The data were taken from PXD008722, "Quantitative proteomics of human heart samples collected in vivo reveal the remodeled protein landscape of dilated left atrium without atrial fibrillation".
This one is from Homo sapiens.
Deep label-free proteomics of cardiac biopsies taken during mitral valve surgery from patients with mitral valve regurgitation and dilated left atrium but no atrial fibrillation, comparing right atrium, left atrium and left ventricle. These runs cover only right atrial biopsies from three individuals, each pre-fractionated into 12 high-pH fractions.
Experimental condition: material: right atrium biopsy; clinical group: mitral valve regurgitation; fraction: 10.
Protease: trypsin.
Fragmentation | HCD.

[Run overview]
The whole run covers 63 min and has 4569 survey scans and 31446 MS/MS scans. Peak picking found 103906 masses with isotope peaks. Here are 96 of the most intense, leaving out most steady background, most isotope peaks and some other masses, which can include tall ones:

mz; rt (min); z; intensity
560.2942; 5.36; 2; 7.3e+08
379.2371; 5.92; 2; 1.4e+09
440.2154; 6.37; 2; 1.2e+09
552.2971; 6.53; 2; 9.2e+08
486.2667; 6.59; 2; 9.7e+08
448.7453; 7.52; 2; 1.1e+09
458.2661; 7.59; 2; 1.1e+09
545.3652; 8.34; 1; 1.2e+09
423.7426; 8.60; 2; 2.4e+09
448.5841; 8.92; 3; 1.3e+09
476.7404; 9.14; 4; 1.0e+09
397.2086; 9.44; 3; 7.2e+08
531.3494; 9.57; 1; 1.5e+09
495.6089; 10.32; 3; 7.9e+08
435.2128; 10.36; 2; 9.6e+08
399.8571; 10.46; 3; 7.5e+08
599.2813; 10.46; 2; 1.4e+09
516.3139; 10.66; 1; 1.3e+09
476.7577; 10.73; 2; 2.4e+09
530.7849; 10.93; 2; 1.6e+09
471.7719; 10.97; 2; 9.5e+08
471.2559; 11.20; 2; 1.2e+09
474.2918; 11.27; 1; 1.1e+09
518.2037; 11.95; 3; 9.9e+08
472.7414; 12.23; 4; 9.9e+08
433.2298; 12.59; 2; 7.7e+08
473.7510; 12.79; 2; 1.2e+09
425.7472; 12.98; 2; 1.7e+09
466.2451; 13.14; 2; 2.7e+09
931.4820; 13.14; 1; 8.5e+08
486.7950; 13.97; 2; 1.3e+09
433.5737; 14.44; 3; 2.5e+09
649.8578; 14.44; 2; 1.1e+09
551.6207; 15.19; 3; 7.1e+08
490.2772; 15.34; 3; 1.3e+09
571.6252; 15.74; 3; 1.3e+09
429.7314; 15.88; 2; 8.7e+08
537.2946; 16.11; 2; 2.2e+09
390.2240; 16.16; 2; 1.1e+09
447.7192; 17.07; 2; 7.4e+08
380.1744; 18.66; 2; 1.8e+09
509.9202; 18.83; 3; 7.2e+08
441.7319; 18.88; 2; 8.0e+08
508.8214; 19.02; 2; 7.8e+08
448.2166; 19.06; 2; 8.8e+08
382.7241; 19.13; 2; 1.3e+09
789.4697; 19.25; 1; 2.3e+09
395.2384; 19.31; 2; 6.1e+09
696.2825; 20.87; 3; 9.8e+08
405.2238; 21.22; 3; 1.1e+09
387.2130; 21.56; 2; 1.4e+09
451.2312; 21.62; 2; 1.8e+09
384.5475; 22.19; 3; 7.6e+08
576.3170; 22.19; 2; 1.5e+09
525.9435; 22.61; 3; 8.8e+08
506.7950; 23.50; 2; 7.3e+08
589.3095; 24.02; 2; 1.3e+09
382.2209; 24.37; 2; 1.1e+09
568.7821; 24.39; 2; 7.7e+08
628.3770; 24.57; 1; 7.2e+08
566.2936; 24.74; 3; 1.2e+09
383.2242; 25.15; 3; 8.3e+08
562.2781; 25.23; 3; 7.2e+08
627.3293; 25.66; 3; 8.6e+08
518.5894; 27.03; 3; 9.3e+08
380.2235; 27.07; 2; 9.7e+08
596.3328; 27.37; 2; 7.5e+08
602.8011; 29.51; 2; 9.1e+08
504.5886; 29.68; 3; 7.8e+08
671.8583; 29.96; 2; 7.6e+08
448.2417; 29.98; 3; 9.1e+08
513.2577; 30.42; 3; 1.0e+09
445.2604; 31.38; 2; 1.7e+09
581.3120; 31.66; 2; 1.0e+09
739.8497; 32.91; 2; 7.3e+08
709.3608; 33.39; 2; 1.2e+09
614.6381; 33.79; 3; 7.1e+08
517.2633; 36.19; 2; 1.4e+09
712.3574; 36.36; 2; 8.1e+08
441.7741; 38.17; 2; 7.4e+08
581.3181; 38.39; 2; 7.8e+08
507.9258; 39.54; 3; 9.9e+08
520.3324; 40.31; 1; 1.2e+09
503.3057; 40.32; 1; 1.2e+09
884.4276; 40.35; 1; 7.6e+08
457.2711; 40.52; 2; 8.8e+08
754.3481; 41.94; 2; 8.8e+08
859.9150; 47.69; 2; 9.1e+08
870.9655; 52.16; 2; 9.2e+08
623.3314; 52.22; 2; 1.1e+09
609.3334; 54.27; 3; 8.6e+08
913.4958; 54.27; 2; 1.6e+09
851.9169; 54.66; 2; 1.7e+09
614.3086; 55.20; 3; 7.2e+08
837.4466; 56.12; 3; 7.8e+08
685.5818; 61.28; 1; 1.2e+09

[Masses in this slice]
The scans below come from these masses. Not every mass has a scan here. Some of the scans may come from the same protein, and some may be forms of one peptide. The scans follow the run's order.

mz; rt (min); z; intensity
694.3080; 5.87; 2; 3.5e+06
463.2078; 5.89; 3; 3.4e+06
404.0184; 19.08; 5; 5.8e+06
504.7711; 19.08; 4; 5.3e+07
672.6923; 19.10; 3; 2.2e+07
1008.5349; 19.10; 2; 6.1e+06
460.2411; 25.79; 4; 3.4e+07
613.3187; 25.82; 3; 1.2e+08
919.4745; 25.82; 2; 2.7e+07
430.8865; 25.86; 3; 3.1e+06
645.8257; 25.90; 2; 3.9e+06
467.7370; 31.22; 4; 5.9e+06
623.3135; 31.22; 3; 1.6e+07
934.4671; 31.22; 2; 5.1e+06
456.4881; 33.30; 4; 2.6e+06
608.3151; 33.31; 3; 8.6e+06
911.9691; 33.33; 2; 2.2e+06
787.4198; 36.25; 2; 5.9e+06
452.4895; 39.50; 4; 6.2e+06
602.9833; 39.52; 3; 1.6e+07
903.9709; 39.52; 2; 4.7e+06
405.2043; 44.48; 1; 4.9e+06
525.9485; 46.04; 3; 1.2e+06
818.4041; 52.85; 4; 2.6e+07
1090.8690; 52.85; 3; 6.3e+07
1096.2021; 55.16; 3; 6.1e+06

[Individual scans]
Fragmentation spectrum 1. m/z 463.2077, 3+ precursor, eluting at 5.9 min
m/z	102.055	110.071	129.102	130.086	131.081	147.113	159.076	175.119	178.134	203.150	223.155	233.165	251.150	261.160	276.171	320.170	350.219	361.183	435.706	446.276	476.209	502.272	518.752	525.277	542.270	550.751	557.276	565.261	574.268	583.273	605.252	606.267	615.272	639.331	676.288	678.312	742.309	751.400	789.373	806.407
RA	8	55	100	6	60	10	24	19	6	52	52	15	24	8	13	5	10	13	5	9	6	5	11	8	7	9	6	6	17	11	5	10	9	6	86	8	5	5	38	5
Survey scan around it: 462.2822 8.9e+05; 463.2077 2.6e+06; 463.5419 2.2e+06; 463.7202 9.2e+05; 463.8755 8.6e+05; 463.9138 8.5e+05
Best hit: SAETEKEM[Oxidation]ATM[Oxidation]K
Match confidence: probable
Interpreted peaks: 129.10: y1-H2O+, 131.08: a2+, 159.08: b2+, 518.75: y9-CH4SO++, 583.27: y10-CH4SO++, 147.11: y1+, 606.27: y10-H2O++, 550.75: y9++, 615.27: y10++, 102.06: imm E, 678.31: y6-CH4SO+, 130.09: y1-NH3+, 742.31: y6+, 806.41: y7-CH4SO+, 435.71: y7++

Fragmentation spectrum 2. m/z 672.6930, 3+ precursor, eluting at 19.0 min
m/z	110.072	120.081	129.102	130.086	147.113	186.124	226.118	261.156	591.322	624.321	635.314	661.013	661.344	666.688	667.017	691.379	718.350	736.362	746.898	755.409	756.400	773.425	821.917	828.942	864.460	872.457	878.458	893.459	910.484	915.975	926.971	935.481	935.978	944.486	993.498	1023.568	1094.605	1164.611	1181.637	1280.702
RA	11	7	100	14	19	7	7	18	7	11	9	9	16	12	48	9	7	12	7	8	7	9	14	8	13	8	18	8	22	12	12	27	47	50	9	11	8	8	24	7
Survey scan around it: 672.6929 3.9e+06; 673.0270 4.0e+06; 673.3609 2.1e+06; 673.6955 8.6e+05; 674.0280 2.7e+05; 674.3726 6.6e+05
Best hit: KGSSFQTVSALHRENLNK
Match confidence: confident
Interpreted peaks: 129.10: y1-H2O+, 944.49: y17++, 667.02: precursor-NH3+++, 935.98: y17-NH3++, 935.48: b17++, 1181.64: y10+, 910.48: y7+, 147.11: y1+, 878.46: b16++, 261.16: y2+, 130.09: y1-NH3+, 821.92: b15++, 736.36: b7+, 915.98: y16++, 666.69: precursor-H2O+++, 926.97: b17-NH3++, 110.07: imm H, 1023.57: y8+, 635.31: b6+, 773.43: y6+, 993.50: b10+, 691.38: y12++, 1164.61: y10-NH3+, 755.41: y13++, 828.94: y14++, 893.46: y7-NH3+, 1094.61: y9+, 872.46: y15++, 746.90: y13-NH3++, 120.08: imm F, 591.32: y10++, 186.12: b2+, 718.35: b7-H2O+, 756.40: y6-NH3+, 1280.70: y11+

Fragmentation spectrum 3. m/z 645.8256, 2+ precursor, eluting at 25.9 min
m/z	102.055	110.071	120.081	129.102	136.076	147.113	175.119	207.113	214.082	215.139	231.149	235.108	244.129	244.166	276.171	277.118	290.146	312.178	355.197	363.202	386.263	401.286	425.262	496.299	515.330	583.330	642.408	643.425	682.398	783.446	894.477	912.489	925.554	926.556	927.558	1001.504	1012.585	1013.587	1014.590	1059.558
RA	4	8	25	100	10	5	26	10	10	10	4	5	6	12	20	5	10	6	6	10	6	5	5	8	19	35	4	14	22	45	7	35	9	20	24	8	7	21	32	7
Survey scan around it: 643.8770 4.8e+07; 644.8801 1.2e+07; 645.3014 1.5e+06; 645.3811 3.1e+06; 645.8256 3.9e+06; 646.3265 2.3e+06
Best hit: GSSFQ[Deamidated]TVSALHR
Match confidence: confident
Interpreted peaks: 783.45: y7+, 583.33: y5+, 912.49: y8+, 175.12: y1+, 120.08: imm F, 682.40: y6+, 214.08: b3-H2O+, 110.07: imm H, 496.30: y4+, 1059.56: y9+, 894.48: y8-H2O+, 312.18: y2+, 425.26: y3+

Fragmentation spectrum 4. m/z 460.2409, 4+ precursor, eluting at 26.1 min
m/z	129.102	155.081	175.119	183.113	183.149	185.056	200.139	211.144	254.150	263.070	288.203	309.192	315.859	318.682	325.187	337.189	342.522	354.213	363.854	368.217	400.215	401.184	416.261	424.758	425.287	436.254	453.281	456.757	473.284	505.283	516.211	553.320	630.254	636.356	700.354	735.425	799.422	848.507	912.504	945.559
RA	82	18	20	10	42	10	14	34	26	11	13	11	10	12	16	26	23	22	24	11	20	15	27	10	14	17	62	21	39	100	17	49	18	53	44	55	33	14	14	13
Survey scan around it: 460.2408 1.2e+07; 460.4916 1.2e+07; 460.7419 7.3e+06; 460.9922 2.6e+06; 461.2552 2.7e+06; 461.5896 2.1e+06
Best hit: KAPGVM[Oxidation]DNPLVM[Oxidation]HQLR
Match confidence: confident
Interpreted peaks: 505.28: y8++, 453.28: b5+, 735.43: y6-CH4SO+, 636.36: y5-CH4SO+, 553.32: y4+, 700.35: y5+, 183.15: int. PL-CO, 473.28: y8-CH4SO++, 211.14: int. PL, 799.42: y6+, 416.26: y3+, 337.19: y8+++, 254.15: int. PGV, 354.21: b4+, 456.76: y7++, 400.22: y6++, 175.12: y1+, 630.25: int. PGVM[Oxidation]DN, 155.08: int. PG, 436.25: b5-NH3+, 516.21: int. PGVM[Oxidation]D, 325.19: int. NPL, 401.18: int. PGVM[Oxidation], 912.50: y7+, 425.29: a5+, 848.51: y7-CH4SO+, 200.14: b2+, 288.20: y2+, 945.56: y8-CH4SO+, 263.07: int. M[Oxidation]D, 368.22: y6-CH4SO++, 424.76: y7-CH4SO++, 183.11: b2-NH3+

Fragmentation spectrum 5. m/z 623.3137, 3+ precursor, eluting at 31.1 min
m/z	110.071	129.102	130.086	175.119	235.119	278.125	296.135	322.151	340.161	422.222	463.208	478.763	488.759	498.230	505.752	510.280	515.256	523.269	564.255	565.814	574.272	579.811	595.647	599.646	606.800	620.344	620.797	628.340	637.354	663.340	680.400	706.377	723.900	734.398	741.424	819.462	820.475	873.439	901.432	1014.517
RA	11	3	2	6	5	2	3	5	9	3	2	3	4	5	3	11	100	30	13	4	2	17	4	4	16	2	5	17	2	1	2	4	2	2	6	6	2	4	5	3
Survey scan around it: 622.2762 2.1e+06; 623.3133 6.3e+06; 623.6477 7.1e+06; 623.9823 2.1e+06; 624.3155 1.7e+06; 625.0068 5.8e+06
Best hit: TTHPHFVRC[Trioxidation]IIPNER
Match confidence: probable
Interpreted peaks: 515.26: y4+, 628.34: y5+, 564.26: b9++, 110.07: imm H, 340.16: b3+, 741.42: y6+, 175.12: y1+, 235.12: int. HP, 498.23: y4-NH3+, 620.80: b10++, 322.15: b3-H2O+, 488.76: b8++, 637.35: int. PHFVR, 574.27: b5+

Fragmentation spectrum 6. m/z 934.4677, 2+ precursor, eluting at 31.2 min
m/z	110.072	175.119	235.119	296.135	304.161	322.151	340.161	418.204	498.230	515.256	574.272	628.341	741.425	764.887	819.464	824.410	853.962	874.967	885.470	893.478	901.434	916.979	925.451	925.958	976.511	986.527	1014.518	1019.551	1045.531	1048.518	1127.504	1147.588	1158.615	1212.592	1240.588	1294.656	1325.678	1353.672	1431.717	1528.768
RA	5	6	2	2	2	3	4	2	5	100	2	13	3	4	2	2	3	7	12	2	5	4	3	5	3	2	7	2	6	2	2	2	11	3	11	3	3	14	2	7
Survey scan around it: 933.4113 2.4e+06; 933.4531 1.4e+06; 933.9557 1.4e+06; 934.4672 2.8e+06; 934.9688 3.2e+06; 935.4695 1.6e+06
Same neutral mass as scan 5, in a different charge state and at about the same time. Shared peaks include scan 5's b3+, b5+, y1+, y4+, y5+ and y6+.
Best hit: TTHPHFVRC[Trioxidation]IIPNER
Match confidence: probable
Interpreted peaks: 515.26: y4+, 1353.67: b11+, 628.34: y5+, 1240.59: b10+, 1528.77: y12+, 175.12: y1+, 110.07: imm H, 925.96: precursor-NH3++, 498.23: y4-NH3+, 340.16: b3+, 764.89: y12++, 1325.68: a11+, 976.51: b8+, 1294.66: y10+, 741.43: y6+, 925.45: precursor-H2O++, 1212.59: a10+, 322.15: b3-H2O+, 235.12: int. HP, 1127.50: b9+, 1048.52: y8+, 418.20: y3+, 1147.59: y9+, 1431.72: y11+, 304.16: y2+, 574.27: b5+, 824.41: y13-H2O++

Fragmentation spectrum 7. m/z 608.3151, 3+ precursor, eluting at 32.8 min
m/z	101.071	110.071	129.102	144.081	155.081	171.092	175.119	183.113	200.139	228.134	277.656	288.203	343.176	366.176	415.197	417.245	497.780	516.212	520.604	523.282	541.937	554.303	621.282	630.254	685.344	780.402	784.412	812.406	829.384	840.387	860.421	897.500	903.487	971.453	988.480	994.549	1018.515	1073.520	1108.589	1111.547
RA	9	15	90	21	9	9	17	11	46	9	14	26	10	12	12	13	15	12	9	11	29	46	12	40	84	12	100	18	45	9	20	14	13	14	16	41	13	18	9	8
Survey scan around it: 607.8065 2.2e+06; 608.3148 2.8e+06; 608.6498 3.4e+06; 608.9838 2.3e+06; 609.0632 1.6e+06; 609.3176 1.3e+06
Compared with scan 4, the neutral mass is about 15.01 Da lighter. Shared peaks include that scan's b2+, y1+ and y2+. Shifted by that mass, divided by the ion's charge: scan 4's y5+ to 685.34, y6+ to 784.41, y7+ to 897.50, y8++ to 497.78.
Best hit: KAPGVM[Oxidation]DNPLVMHQ[Deamidated]LR
Match confidence: likely
Other candidates: KAP[Oxidation]GVMDNPLVMHQ[Deamidated]LR, unlikely
Positional isomers that this scan does not fully resolve.
Interpreted peaks for the leading candidate: 784.41: y6+, 685.34: y5+, 554.30: y4+, 200.14: b2+, 829.38: b8+, 994.55: y8+, 630.25: int. PGVM[Oxidation]DN, 541.94: y14+++, 288.20: y2+, 812.41: y14++, 175.12: y1+, 110.07: imm H, 497.78: y8++, 277.66: y4++, 897.50: y7+, 417.25: y3+, 415.20: b8++, 516.21: int. PGVM[Oxidation]D, 780.40: y14-CH4SO++, 183.11: b2-NH3+, 343.18: y5++, 1108.59: y9+, 155.08: int. PG

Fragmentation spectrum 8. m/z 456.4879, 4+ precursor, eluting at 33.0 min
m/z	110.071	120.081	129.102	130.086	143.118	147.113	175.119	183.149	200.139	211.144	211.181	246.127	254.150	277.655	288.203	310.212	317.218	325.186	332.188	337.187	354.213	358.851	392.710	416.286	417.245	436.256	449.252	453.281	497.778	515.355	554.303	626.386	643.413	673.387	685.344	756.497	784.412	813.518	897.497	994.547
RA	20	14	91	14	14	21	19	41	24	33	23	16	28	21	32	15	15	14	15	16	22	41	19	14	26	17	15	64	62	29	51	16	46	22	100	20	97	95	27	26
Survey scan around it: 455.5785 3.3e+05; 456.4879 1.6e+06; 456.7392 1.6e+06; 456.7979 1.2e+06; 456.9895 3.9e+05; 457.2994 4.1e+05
Relative to scan 4, this peptide measures about 15.01 Da lighter. Recurring here: scan 4's b2+, b4+, b5+, y1+ and y2+. Moved by the same mass, divided by the ion's charge: scan 4's y5+ to 685.34, y6+ to 784.41, y6++ to 392.71, y7+ to 897.50, y7++ to 449.25.
Best hit: KAPGVM[Oxidation]DNPLVMHQ[Deamidated]LR
Match confidence: confident
Interpreted peaks: 685.34: y5+, 784.41: y6+, 453.28: b5+, 497.78: y8++, 554.30: y4+, 183.15: int. PL-CO, 211.14: int. PL, 288.20: y2+, 254.15: int. PGV, 897.50: y7+, 417.25: y3+, 994.55: y8+, 200.14: b2+, 354.21: b4+, 277.66: y4++, 110.07: imm H, 175.12: y1+, 392.71: y6++, 436.26: b5-NH3+, 337.19: b4-NH3+, 310.21: int. PLV, 332.19: y8+++, 449.25: y7++, 325.19: int. NPL

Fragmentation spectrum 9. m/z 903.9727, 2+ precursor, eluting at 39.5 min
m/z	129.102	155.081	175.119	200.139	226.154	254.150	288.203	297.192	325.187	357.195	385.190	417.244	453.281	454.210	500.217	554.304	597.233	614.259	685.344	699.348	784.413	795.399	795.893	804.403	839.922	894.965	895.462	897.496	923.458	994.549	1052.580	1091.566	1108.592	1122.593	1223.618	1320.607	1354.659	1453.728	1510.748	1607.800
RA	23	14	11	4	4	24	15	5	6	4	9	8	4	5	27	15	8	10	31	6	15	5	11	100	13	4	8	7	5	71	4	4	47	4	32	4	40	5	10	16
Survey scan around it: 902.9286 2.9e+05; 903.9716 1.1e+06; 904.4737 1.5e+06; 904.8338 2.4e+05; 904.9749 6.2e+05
Compared with scan 8, this peptide measures about 15.99 Da lighter. Recurring here: that scan's y1+, y2+, y3+, y4+, y5+, y6+, y7+ and y8+.
Best hit: KAPGVMDNPLVMHQ[Deamidated]LR
Match confidence: confident
Interpreted peaks: 804.40: y14++, 994.55: y8+, 1108.59: y9+, 1354.66: y11+, 1223.62: y10+, 685.34: y5+, 500.22: int. PGVMD, 254.15: int. PGV, 1607.80: y14+, 554.30: y4+, 288.20: y2+, 784.41: y6+, 155.08: int. PG, 839.92: y15++, 795.89: y14-NH3++, 175.12: y1+, 614.26: int. PGVMDN, 1510.75: y13+, 385.19: int. PGVM, 895.46: precursor-NH3++, 417.24: y3+, 897.50: y7+, 325.19: int. NPL, 699.35: b7+, 795.40: y14-H2O++, 297.19: b3+, 1453.73: y12+, 894.97: precursor-H2O++, 200.14: b2+, 453.28: b5+, 1122.59: b11+, 1091.57: y9-NH3+

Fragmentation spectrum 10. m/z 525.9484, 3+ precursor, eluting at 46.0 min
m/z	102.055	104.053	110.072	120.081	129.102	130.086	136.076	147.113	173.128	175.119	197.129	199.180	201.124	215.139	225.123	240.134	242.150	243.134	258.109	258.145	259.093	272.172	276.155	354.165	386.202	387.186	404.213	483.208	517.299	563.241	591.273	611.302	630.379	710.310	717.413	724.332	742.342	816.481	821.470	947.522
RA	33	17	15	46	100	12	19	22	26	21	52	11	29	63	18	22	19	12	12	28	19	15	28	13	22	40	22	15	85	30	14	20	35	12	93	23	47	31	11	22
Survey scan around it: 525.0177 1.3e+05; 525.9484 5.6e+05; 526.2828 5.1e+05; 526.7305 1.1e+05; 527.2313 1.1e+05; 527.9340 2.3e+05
Best hit: ELEEKMVSLLQEK
Match confidence: confident
Interpreted peaks: 129.10: y1-H2O+, 717.41: y6+, 517.30: y4+, 215.14: a2+, 742.34: b6-H2O+, 387.19: y3-NH3+, 630.38: y5+, 102.06: a1+, 816.48: y7+, 201.12: int. SL, 276.16: y2+, 258.15: y2-H2O+, 173.13: int. SL-CO, 404.21: y3+, 386.20: y3-H2O+, 147.11: y1+, 947.52: y8+, 611.30: b5-H2O+, 259.09: int. EE, 242.15: int. LQ, 225.12: b2-H2O+, 104.05: imm M, 483.21: b4-H2O+, 354.17: b3-H2O+, 258.11: int. QE, 130.09: y1-NH3+, 243.13: b2+

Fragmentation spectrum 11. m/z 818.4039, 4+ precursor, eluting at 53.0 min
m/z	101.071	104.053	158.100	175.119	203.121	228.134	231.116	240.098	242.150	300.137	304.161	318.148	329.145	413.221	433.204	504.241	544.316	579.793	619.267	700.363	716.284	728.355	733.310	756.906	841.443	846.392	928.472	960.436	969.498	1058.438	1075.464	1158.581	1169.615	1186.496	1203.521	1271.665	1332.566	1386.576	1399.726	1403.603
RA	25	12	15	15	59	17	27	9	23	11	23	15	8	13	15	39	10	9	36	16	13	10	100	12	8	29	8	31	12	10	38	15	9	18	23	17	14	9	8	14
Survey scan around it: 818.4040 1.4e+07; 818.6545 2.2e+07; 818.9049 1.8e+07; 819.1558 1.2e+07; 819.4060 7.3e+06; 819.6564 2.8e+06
Best hit: MVSLLQEKNDLQLQVQAEQDNLNDAEER
Match confidence: confident
Interpreted peaks: 733.31: y6+, 203.12: a2+, 504.24: y4+, 1075.46: y9+, 619.27: y5+, 960.44: y8+, 846.39: y7+, 231.12: b2+, 101.07: imm Q, 1203.52: y10+, 242.15: int. LQ, 304.16: y2+, 1186.50: y10-NH3+, 1271.67: b11+, 228.13: int. QV, 700.36: b12++, 433.20: y3+, 1158.58: b10+, 175.12: y1+, 318.15: b3+, 1403.60: y12+, 1332.57: y11+, 413.22: b4-H2O+, 716.28: y6-NH3+, 104.05: imm M, 756.91: b13++, 300.14: b3-H2O+, 1058.44: y9-NH3+, 544.32: b5+, 579.79: b10++, 1386.58: y12-NH3+, 1399.73: b12+, 329.15: int. QAE

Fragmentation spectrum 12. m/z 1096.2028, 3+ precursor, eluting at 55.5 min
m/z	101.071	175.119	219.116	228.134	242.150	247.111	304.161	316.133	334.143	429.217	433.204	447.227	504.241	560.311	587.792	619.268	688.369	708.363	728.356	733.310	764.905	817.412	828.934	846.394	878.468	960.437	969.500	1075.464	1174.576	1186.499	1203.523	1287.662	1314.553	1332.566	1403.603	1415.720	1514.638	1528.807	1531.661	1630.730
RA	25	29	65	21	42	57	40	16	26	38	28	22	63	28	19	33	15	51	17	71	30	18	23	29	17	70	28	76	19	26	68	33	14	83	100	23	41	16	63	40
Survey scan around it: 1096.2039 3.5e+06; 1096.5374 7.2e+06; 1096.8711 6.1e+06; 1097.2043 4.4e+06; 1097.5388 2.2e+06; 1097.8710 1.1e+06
Compared with scan 11, this peptide measures about 16.00 Da heavier. Recurring here: that scan's y5+, y6+, y7+, y8+, y9+, y10+, y11+ and y12+. Moved by the same mass, divided by the ion's charge: that scan's b2+ to 247.11, b3+ to 334.14, b5+ to 560.31, b10+ to 1174.58, b10++ to 587.79.
Best hit: M[Oxidation]VSLLQEKNDLQLQVQAEQDNLNDAEER
Match confidence: confident
Interpreted peaks: 1403.60: y12+, 1332.57: y11+, 1075.46: y9+, 733.31: y6+, 960.44: y8+, 1203.52: y10+, 219.12: a2+, 504.24: y4+, 1531.66: y13+, 247.11: b2+, 708.36: b12++, 242.15: int. LQ, 1514.64: y13-NH3+, 304.16: y2+, 1630.73: y14+, 429.22: b4-H2O+, 1287.66: b11+, 619.27: y5+, 764.91: b13++, 175.12: y1+, 846.39: y7+, 969.50: b17-NH3++, 433.20: y3+, 560.31: b5+, 1186.50: y10-NH3+, 334.14: b3+, 101.07: imm Q, 828.93: b14++, 1415.72: b12+, 447.23: b4+, 228.13: int. QV, 587.79: b10++, 1174.58: b10+, 817.41: b7+, 878.47: b15++, 1528.81: b13+, 316.13: b3-H2O+, 688.37: b6+, 1314.55: y11-H2O+

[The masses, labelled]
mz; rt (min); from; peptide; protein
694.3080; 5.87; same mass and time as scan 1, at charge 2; SAETEKEM[Oxidation]ATM[Oxidation]K; MYH6 (or a close relative)
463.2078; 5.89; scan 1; SAETEKEM[Oxidation]ATM[Oxidation]K; MYH6 (or a close relative)
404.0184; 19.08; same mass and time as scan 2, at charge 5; KGSSFQTVSALHRENLNK; MYH6 (or a close relative)
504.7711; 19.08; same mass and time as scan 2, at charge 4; KGSSFQTVSALHRENLNK; MYH6 (or a close relative)
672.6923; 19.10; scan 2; KGSSFQTVSALHRENLNK; MYH6 (or a close relative)
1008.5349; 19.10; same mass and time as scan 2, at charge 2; KGSSFQTVSALHRENLNK; MYH6 (or a close relative)
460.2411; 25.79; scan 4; KAPGVM[Oxidation]DNPLVM[Oxidation]HQLR; MYH6
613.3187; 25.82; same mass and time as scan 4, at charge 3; KAPGVM[Oxidation]DNPLVM[Oxidation]HQLR; MYH6
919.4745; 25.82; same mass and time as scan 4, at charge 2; KAPGVM[Oxidation]DNPLVM[Oxidation]HQLR; MYH6
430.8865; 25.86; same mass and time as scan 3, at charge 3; GSSFQ[Deamidated]TVSALHR; MYH6 (or a close relative)
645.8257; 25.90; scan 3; GSSFQ[Deamidated]TVSALHR; MYH6 (or a close relative)
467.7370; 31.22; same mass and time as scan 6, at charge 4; TTHPHFVRC[Trioxidation]IIPNER; MYH6
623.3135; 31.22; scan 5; TTHPHFVRC[Trioxidation]IIPNER; MYH6
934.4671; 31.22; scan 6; TTHPHFVRC[Trioxidation]IIPNER; MYH6
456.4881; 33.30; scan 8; KAPGVM[Oxidation]DNPLVMHQ[Deamidated]LR; MYH6
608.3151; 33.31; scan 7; KAPGVM[Oxidation]DNPLVMHQ[Deamidated]LR (site uncertain); MYH6
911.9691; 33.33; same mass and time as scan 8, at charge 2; KAPGVM[Oxidation]DNPLVMHQ[Deamidated]LR; MYH6
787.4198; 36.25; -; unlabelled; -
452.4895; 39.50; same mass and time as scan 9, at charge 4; KAPGVMDNPLVMHQ[Deamidated]LR; MYH6
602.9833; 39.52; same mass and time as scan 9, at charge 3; KAPGVMDNPLVMHQ[Deamidated]LR; MYH6
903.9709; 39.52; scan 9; KAPGVMDNPLVMHQ[Deamidated]LR; MYH6
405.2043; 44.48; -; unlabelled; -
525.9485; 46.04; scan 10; ELEEKMVSLLQEK; MYH6 (or a close relative)
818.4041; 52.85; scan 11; MVSLLQEKNDLQLQVQAEQDNLNDAEER; MYH6
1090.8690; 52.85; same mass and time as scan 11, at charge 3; MVSLLQEKNDLQLQVQAEQDNLNDAEER; MYH6
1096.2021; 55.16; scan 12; M[Oxidation]VSLLQEKNDLQLQVQAEQDNLNDAEER; MYH6

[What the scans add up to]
- Scans 1, 2, 3, 4, 5, 6, 7, 8, 9, 10, 11 and 12: 7 peptides of Myosin-6 (MYH6, P13533). These scans cover residues 642-659, 666-696, 844-855 and 874-906 of its 1939 residues. 4 of the peptides could also come from a close relative.